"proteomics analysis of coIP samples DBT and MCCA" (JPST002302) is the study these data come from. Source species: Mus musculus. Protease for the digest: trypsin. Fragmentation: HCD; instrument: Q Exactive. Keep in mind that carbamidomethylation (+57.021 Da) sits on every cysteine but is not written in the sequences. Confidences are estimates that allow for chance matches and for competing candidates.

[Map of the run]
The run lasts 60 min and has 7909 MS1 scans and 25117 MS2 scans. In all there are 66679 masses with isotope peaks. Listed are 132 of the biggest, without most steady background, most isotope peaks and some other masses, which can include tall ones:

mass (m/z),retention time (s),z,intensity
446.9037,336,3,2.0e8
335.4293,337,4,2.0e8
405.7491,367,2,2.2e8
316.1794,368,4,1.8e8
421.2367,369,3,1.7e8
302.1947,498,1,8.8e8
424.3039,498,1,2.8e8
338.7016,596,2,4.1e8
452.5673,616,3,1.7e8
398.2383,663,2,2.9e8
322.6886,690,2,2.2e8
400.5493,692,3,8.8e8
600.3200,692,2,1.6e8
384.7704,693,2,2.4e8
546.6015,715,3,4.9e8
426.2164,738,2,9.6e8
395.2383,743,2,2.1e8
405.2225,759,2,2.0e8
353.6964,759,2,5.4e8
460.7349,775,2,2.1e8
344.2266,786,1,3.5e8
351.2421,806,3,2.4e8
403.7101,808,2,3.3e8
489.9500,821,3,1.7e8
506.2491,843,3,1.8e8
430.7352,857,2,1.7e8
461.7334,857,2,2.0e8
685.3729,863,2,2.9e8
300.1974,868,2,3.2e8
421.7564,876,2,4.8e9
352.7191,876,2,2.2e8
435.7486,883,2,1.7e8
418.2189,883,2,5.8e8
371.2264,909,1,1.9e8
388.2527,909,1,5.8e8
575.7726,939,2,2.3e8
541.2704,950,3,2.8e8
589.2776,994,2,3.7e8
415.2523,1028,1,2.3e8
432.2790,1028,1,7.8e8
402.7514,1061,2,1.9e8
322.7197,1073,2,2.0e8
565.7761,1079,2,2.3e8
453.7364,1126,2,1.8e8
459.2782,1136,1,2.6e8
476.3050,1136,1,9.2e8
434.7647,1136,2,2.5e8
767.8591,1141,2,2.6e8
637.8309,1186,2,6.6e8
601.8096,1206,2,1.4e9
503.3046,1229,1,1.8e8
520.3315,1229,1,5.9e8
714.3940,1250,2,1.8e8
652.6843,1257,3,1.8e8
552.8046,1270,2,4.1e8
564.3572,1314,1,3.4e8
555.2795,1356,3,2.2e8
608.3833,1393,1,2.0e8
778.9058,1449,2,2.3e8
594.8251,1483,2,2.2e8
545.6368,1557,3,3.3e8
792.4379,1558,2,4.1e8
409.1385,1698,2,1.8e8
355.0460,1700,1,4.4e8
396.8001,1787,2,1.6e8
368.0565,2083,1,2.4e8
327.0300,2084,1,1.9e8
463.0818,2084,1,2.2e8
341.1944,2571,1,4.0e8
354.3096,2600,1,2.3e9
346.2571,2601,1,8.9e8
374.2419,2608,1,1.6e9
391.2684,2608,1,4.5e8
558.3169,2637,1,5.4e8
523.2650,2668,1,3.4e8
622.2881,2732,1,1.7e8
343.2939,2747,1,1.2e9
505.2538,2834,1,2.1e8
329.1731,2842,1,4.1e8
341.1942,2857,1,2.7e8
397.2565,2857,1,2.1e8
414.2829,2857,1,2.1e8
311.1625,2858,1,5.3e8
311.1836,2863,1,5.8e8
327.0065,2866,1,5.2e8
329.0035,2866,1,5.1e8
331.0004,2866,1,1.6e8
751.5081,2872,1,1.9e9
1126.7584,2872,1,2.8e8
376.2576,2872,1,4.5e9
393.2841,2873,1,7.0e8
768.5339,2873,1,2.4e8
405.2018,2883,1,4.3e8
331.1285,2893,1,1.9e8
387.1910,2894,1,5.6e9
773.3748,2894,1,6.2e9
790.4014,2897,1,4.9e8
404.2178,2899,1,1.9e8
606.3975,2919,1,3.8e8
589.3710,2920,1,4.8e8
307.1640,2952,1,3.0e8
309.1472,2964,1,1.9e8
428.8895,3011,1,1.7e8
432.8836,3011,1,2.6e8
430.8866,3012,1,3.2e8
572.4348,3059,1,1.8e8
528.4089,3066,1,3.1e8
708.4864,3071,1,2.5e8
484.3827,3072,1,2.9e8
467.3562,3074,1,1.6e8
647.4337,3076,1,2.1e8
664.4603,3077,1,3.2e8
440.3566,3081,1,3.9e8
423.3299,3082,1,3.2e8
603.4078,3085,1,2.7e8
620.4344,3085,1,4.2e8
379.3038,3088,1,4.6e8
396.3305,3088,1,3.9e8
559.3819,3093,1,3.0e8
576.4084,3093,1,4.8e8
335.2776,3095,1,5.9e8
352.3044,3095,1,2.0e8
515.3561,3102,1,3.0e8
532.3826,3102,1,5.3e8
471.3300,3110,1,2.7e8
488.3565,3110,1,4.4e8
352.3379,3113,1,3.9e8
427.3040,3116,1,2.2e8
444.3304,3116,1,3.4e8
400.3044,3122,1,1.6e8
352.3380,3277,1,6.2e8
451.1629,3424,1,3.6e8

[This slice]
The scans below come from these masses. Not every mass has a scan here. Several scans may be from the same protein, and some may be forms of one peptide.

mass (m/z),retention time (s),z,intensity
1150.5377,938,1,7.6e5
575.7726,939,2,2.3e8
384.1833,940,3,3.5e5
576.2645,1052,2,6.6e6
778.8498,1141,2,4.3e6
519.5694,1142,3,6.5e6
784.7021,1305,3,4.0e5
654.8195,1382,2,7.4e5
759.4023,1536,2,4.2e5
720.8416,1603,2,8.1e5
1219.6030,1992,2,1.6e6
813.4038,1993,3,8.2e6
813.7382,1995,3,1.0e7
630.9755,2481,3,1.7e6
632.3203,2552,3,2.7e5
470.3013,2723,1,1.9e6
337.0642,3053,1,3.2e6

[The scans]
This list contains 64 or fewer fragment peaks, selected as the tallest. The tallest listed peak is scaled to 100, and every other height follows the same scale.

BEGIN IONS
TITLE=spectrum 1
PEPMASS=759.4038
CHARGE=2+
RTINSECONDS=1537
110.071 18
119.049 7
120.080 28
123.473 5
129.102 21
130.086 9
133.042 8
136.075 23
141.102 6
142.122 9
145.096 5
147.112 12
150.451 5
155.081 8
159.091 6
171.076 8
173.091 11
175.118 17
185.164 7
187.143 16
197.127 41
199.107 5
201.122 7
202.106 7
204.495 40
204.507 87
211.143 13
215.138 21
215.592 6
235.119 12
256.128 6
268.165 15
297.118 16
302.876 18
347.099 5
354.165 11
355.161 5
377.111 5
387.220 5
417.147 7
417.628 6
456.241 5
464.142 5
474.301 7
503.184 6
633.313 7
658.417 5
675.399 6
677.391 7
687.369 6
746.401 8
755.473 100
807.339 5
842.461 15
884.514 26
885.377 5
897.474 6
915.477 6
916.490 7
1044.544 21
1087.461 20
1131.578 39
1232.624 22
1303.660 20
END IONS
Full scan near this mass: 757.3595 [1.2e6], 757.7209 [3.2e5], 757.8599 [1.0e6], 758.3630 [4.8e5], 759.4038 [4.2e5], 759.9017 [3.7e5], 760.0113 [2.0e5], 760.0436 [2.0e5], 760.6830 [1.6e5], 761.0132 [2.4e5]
Peak assignments: 175.118 y1 +R | 474.301 y4 +SVL | 658.417 y6 +LA | 755.473 y7 +P | 884.514 y8 +E | 1044.544 y9 +C | 1131.578 y10 +S | 1232.624 y11 +T | 1303.660 y12 +A | 215.138 b2 +LT | 387.220 b4 +AT | 197.127 b2-H2O | 268.165 b3-H2O | 456.241 b5-H2O | 187.143 a2 | 377.111 internal-SCE | 133.042 immonium C(cam)
Best match: LTATSCEPLASVLR, near certain, 99%
Source protein: Ribonuclease inhibitor (Rnh1, Q91VI7)

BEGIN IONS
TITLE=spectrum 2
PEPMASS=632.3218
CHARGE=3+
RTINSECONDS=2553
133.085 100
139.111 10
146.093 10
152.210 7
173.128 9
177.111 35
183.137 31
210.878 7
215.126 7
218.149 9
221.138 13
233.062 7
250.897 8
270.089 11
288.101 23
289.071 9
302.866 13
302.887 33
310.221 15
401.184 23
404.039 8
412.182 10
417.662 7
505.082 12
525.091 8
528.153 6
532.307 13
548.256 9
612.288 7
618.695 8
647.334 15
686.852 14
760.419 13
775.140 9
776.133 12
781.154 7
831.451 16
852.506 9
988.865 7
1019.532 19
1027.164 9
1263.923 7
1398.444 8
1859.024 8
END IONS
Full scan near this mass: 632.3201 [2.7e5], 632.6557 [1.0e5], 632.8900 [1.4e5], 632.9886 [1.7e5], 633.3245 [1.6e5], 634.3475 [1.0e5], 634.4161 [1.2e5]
Peak assignments: 218.149 y2 +AK | 532.307 y5 +NSL | 647.334 y6 +D | 760.419 y7 +L | 831.451 y8 +A | 1019.532 y10 +TS | 288.101 b2 +[Acetyl]-MN | 401.184 b3 +L | 548.256 b4 +F | 270.089 b2-H2O
Best match: [Acetyl]-MNLFQSITSALDNSLAK, very likely, 85%
Source protein: 2-oxoisovalerate dehydrogenase subunit beta, mitochondrial (Bckdhb, Q6P3A8)

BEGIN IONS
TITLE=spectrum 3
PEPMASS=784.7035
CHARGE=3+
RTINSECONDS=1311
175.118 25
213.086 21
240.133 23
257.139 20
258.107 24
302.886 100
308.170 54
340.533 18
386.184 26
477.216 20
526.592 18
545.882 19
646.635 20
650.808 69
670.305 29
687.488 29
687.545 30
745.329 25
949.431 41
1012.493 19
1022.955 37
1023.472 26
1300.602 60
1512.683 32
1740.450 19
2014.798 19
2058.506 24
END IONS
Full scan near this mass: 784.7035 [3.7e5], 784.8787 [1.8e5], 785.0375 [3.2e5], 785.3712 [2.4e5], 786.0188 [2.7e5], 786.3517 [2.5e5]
Peak assignments: 1300.602 y11 | 650.808 y11 2+ | 1512.683 y13 +PD | 949.431 y16 2+ +TFH | 1022.955 y17 2+ +F | 308.170 b3 +VAH
Best match: VAHFTFHPDPESLQYGQTQK plus a sodium ion in place of a proton (+21.982 Da), site not determined, toss-up, 40%
Source protein: 2-oxoisovalerate dehydrogenase subunit beta, mitochondrial (Bckdhb, Q6P3A8), if the peptide is right

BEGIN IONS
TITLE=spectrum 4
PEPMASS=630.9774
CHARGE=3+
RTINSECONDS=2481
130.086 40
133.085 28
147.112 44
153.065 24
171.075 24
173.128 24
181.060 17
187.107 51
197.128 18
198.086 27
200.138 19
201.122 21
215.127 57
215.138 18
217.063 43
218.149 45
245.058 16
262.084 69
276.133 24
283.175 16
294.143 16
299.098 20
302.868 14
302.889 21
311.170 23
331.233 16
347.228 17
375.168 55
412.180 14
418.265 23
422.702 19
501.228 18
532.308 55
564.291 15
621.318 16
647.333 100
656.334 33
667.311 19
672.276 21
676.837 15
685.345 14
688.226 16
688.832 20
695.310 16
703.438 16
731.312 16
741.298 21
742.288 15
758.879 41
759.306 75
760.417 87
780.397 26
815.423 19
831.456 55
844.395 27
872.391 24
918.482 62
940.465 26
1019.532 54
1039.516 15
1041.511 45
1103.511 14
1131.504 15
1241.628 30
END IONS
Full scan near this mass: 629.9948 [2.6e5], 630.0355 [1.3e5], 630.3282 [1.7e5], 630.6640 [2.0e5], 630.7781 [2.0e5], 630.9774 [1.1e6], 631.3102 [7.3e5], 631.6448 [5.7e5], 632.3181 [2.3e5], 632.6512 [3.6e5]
Peak assignments: no assignments
Best match: unassigned

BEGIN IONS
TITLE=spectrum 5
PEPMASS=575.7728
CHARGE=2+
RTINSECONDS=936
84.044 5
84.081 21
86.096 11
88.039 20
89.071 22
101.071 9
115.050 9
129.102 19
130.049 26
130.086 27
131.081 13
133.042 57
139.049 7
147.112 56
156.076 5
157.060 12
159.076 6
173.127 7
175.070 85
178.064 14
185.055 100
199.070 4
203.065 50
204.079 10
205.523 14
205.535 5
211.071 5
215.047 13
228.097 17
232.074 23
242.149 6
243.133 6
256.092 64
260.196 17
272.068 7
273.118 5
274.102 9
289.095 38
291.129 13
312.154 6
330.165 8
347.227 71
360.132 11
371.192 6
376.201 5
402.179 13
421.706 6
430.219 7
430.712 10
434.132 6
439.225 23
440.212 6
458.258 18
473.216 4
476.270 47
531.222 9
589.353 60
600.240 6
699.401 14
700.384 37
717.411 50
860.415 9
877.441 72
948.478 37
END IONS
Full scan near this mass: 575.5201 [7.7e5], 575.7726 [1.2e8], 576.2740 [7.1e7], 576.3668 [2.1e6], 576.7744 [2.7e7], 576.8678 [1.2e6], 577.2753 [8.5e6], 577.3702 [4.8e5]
Peak assignments: 147.112 y1 +K | 260.196 y2 +L | 347.227 y3 +S | 476.270 y4 +E | 589.353 y5 +L | 717.411 y6 +Q | 877.441 y7 +C | 439.225 y7 2+ | 948.478 y8 +A | 203.065 b2 +DS | 274.102 b3 +A | 434.132 b4 +C | 129.102 y1-H2O | 130.086 y1-NH3 | 458.258 y4-H2O | 699.401 y6-H2O | 700.384 y6-NH3 | 860.415 y7-NH3 | 430.219 y7-H2O 2+ | 430.712 y7-NH3 2+ | 185.055 b2-H2O | 256.092 b3-H2O | 88.039 a1 | 175.070 a2 | 131.081 internal-SA-CO | 159.076 internal-SA | 204.079 internal-AC-CO | 232.074 internal-AC | 242.149 internal-QL | 243.133 internal-LE | 289.095 internal-CQ | 312.154 internal-LES-H2O | 330.165 internal-LES | 360.132 internal-ACQ | 371.192 internal-QLE | 402.179 internal-CQL | 473.216 internal-ACQL | 531.222 internal-CQLE | 84.044 immonium E-H2O | 84.081 immonium K-NH3 | 86.096 immonium L/I | 101.071 immonium Q | 133.042 immonium C(cam)
Best match: DSACQLESLK, near certain, 99%
Source protein: Ribonuclease inhibitor (Rnh1, Q91VI7)

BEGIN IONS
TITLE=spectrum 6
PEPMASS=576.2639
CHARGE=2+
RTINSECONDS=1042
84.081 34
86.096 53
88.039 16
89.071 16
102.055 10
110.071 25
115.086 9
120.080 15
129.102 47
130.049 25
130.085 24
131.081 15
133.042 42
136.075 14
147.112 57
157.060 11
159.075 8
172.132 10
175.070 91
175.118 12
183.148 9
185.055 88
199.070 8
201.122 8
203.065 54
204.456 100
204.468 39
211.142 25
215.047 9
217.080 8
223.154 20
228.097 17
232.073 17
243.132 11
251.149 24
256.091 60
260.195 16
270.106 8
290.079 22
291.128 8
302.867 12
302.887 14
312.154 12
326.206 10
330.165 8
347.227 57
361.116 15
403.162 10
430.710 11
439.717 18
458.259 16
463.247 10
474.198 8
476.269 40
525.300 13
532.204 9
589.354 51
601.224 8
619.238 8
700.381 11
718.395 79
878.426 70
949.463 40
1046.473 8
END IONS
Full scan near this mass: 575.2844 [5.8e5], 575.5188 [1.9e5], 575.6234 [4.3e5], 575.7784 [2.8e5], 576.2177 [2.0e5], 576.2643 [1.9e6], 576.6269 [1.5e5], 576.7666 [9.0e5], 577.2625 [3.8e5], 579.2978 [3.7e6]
Against scan 5, this peptide measures about 0.98 Da heavier. Recurring here: that scan's b2, y1, y2, y3, y4 and y5. Shifted by that mass, divided by the ion's charge: that scan's y6 to 718.395, y7 to 878.426, y7 2+ to 439.717, y8 to 949.463.
Peak assignments: 147.112 y1 +K | 260.195 y2 +L | 347.227 y3 +S | 476.269 y4 +E | 589.354 y5 +L | 718.395 y6 +Q[Deamidated] | 878.426 y7 +C | 439.717 y7 2+ | 949.463 y8 +A | 203.065 b2 +DS | 129.102 y1-H2O | 130.085 y1-NH3 | 458.259 y4-H2O | 700.381 y6-H2O | 430.710 y7-H2O 2+ | 185.055 b2-H2O | 256.091 b3-H2O | 88.039 a1 | 175.070 a2 | 131.081 internal-SA-CO | 159.075 internal-SA | 199.070 internal-ES-H2O | 201.122 internal-SL | 217.080 internal-ES | 232.073 internal-AC | 243.132 internal-Q[Deamidated]L | 290.079 internal-CQ[Deamidated] | 312.154 internal-LES-H2O | 330.165 internal-LES | 361.116 internal-ACQ[Deamidated] | 403.162 internal-CQ[Deamidated]L | 474.198 internal-ACQ[Deamidated]L | 532.204 internal-CQ[Deamidated]LE | 84.081 immonium K-NH3 | 86.096 immonium L/I | 102.055 immonium E | 133.042 immonium C(cam)
Best match: DSACQ[Deamidated]LESLK, near certain, 99%
Source protein: Ribonuclease inhibitor (Rnh1, Q91VI7)

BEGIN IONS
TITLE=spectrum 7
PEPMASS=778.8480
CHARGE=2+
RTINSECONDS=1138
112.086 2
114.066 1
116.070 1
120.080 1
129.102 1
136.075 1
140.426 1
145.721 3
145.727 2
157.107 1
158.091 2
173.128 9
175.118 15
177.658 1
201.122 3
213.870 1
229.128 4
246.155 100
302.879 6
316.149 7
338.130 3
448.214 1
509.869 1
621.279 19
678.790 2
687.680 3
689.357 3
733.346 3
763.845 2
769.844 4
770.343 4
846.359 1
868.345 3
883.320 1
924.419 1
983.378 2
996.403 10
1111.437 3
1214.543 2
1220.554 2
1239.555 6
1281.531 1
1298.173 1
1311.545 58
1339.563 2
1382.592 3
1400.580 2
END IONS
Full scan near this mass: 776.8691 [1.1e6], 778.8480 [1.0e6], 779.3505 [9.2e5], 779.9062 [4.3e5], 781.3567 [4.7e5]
Peak assignments: 175.118 y1 +R | 246.155 y2 +A | 448.214 y4 +SD | 689.357 y6 +QL | 621.279 y10 2+ | 678.790 y11 2+ +D | 201.122 b2 +SL | 316.149 b3 +D | 868.345 b7 | 996.403 b8 +Q | 1311.545 b11 +LSD | 1382.592 b12 +A | 157.107 y1-H2O | 158.091 y1-NH3 | 229.128 y2-NH3 | 983.378 y8-NH3 | 1111.437 y9-NH3 | 173.128 a2 | 769.844 precursor-H2O 2+ | 770.343 precursor-NH3 2+ | 112.086 immonium R-NH3
Best match: SLDIQCEQLSDAR with a sodium ion in place of a proton (+21.982 Da); the site is not settled, very likely, 90%
Source protein: Ribonuclease inhibitor (Rnh1, Q91VI7)

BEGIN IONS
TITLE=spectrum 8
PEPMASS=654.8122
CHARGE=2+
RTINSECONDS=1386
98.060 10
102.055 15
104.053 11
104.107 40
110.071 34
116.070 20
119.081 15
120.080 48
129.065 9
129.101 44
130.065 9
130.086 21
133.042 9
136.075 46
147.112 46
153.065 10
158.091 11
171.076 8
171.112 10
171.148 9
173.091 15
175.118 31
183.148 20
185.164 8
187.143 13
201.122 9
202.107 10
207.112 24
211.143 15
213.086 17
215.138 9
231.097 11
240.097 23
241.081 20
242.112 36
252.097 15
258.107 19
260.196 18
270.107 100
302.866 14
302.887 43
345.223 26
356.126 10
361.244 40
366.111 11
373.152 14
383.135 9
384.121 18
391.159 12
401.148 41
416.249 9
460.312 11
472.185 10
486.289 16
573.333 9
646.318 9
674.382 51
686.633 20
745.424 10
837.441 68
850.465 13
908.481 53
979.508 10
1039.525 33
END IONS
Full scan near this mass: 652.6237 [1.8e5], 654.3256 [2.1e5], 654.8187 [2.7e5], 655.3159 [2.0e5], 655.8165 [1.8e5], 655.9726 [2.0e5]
Peak assignments: 175.118 y1 +R | 345.223 y3 +GI | 573.333 y5 +VE | 674.382 y6 +T | 837.441 y7 +Y | 908.481 y8 +A | 1039.525 y9 +M | 270.107 b2 +[Delta:H(2)C(2)]-EN | 401.148 b3 +M | 472.185 b4 +A | 158.091 y1-NH3 | 252.097 b2-H2O | 383.135 b3-H2O | 384.121 b3-NH3 | 242.112 a2 | 373.152 a3 | 171.112 internal-GI | 201.122 internal-TV | 102.055 immonium E | 104.053 immonium M | 136.075 immonium Y
Best match: [Delta:H(2)C(2)]-ENMAYTVEGIR, very likely, 85%
Source protein: Cytochrome b-c1 complex subunit 2, mitochondrial (Uqcrc2, Q9DB77)

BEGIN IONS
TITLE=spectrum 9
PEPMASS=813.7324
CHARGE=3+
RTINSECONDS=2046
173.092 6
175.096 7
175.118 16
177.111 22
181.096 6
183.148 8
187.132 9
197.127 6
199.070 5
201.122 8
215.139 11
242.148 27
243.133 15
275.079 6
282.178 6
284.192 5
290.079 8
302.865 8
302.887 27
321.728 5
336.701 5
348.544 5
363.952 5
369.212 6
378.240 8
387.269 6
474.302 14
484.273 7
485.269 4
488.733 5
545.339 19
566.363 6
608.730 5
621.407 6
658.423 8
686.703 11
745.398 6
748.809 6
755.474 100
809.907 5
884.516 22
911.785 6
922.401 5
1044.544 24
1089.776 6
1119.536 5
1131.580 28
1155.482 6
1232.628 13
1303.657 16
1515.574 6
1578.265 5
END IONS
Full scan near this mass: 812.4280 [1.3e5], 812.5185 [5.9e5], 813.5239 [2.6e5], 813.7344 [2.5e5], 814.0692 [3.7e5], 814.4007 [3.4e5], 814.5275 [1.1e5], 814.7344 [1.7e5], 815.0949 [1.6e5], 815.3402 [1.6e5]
Compared with scan 1, this peptide measures about 921.38 Da heavier. The peaks in common include scan 1's y4, y6, y7, y8, y9, y10, y11 and y12.
Peak assignments: 175.118 y1 +R | 387.269 y3 +VL | 474.302 y4 +S | 545.339 y5 +A | 658.423 y6 +L | 755.474 y7 +P | 378.240 y7 2+ | 884.516 y8 +E | 1044.544 y9 +C | 1131.580 y10 +S | 1232.628 y11 +T | 1303.657 y12 +A | 242.148 b2 +LQ | 484.273 b4 +LE | 922.401 b7 +YCN[Deamidated] | 173.092 internal-TA | 197.127 internal-LT-H2O | 215.139 internal-LT | 243.133 internal-LE | 282.178 internal-PLA | 290.079 internal-CE | 369.212 internal-PLAS
Best match: LQLEYCN[Deamidated]LTATSCEPLASVLR, very likely, 85% or LQ[Deamidated]LEYCNLTATSCEPLASVLR, long shot, 5%
These differ only in where the modification sits.
Source protein: Ribonuclease inhibitor (Rnh1, Q91VI7)

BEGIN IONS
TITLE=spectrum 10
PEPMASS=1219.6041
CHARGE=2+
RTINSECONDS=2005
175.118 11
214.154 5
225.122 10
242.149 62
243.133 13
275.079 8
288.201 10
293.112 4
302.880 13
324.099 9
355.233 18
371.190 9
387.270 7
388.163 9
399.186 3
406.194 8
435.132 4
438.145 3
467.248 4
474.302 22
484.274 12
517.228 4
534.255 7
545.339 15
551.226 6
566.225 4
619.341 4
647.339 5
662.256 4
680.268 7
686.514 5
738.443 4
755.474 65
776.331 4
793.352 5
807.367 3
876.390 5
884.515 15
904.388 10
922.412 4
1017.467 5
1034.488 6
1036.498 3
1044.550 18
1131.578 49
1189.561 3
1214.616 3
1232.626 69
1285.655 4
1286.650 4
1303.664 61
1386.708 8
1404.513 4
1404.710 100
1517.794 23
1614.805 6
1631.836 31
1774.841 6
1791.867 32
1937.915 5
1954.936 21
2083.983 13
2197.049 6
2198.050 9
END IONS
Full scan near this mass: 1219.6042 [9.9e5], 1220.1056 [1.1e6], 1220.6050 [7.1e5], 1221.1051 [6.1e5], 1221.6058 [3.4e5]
Against scan 9, this peptide measures about 0.98 Da lighter. Recurring here: that scan's y4, y5, y7, y8, y9, y10, y11 and y12.
Peak assignments: 175.118 y1 +R | 288.201 y2 +L | 387.270 y3 +V | 474.302 y4 +S | 545.339 y5 +A | 755.474 y7 +PL | 884.515 y8 +E | 1044.550 y9 +C | 1131.578 y10 +S | 1232.626 y11 +T | 1303.664 y12 +A | 1404.710 y13 +T | 1517.794 y14 +L | 1631.836 y15 +N | 1791.867 y16 +C | 1954.936 y17 +Y | 2083.983 y18 +E | 2197.049 y19 +L | 242.149 b2 +LQ | 355.233 b3 +L | 484.274 b4 +E | 647.339 b5 +Y | 807.367 b6 +C | 1034.488 b8 +NL | 738.443 y7-NH3 | 1214.616 y11-H2O | 1285.655 y12-H2O | 1386.708 y13-H2O | 1614.805 y15-NH3 | 1774.841 y16-NH3 | 1937.915 y17-NH3 | 225.122 b2-NH3 | 467.248 b4-NH3 | 904.388 b7-NH3 | 1017.467 b8-NH3 | 1189.561 b10-NH3 | 214.154 a2 | 619.341 a5 | 243.133 internal-LE | 275.079 internal-CN | 293.112 internal-EY | 324.099 internal-YC | 371.190 internal-QLE | 388.163 internal-CNL | 406.194 internal-LEY | 438.145 internal-YCN | 534.255 internal-QLEY | 551.226 internal-YCNL | 566.225 internal-LEYC | 1286.650 y12-H2O iso1 | 2198.050 y19 iso1
Best match: LQLEYCNLTATSCEPLASVLR, near certain, 99%
Source protein: Ribonuclease inhibitor (Rnh1, Q91VI7)

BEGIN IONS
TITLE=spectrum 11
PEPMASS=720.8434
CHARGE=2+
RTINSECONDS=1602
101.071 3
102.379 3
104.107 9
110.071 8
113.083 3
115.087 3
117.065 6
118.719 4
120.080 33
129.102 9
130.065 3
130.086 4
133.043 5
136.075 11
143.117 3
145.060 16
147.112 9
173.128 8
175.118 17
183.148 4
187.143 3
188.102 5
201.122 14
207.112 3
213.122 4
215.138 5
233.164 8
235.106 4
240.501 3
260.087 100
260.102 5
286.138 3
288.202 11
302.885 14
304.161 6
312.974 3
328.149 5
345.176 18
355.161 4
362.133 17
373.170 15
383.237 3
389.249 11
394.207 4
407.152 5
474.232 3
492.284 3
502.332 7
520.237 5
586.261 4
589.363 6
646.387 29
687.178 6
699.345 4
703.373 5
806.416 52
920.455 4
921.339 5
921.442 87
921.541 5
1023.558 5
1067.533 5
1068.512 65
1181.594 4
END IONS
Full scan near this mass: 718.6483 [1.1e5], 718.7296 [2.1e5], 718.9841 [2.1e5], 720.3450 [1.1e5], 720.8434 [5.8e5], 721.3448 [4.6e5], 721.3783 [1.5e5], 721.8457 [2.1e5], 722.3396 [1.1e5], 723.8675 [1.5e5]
Peak assignments: 175.118 y1 +R | 288.202 y2 +I | 389.249 y3 +T | 502.332 y4 +L | 589.363 y5 +S | 646.387 y6 +G | 806.416 y7 +C | 921.442 y8 +N[Deamidated] | 1068.512 y9 +F | 1181.594 y10 +L | 145.060 b2 +SG | 260.087 b3 +D | 373.170 b4 +L | 520.237 b5 +F | 355.161 b4-H2O | 921.339 b9-H2O | 117.065 a2 | 345.176 a4 | 173.128 internal-SL-CO | 187.143 internal-LT-CO | 201.122 internal-SL | 215.138 internal-LT | 286.138 internal-GDL | 120.080 immonium F | 133.043 immonium C(cam)
Best match: SGDLFN[Deamidated]CGSLTIR, near certain, 99%
Source protein: 2-oxoisovalerate dehydrogenase subunit beta, mitochondrial (Bckdhb, Q6P3A8)

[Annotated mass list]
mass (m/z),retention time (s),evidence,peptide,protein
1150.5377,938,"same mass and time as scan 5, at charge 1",DSACQLESLK,Rnh1
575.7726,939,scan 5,DSACQLESLK,Rnh1
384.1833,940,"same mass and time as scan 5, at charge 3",DSACQLESLK,Rnh1
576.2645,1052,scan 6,DSACQ[Deamidated]LESLK,Rnh1
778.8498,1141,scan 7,"SLDIQCEQLSDAR, carrying a sodium ion in place of a proton (+21.982 Da) at an undetermined site",Rnh1
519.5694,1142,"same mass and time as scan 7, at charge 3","SLDIQCEQLSDAR and a sodium ion in place of a proton (+21.982 Da), position not fixed by the fragments",Rnh1
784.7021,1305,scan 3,"VAHFTFHPDPESLQYGQTQK plus a sodium ion in place of a proton (+21.982 Da), site not determined (only a guess)","Bckdhb, if the peptide is right"
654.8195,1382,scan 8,[Delta:H(2)C(2)]-ENMAYTVEGIR,Uqcrc2
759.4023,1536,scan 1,LTATSCEPLASVLR,Rnh1
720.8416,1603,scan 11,SGDLFN[Deamidated]CGSLTIR,Bckdhb
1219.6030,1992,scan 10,LQLEYCNLTATSCEPLASVLR,Rnh1
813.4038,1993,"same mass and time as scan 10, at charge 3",LQLEYCNLTATSCEPLASVLR,Rnh1
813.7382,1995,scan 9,LQLEYCN[Deamidated]LTATSCEPLASVLR (site uncertain),Rnh1
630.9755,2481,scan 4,not assigned,-
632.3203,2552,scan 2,[Acetyl]-MNLFQSITSALDNSLAK,Bckdhb
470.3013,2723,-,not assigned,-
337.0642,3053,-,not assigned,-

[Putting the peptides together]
- Scans 1, 5, 6, 7, 9 and 10: 4 peptides of Ribonuclease inhibitor (Rnh1, Q91VI7). These scans cover residues 2-14, 142-162 and 191-200 of its 456 residues.
- Scans 2 and 11: 2 peptides of 2-oxoisovalerate dehydrogenase subunit beta, mitochondrial (Bckdhb, Q6P3A8). These scans cover residues 69-85 and 169-181 of its 390 residues. Scan 3 may belong here too.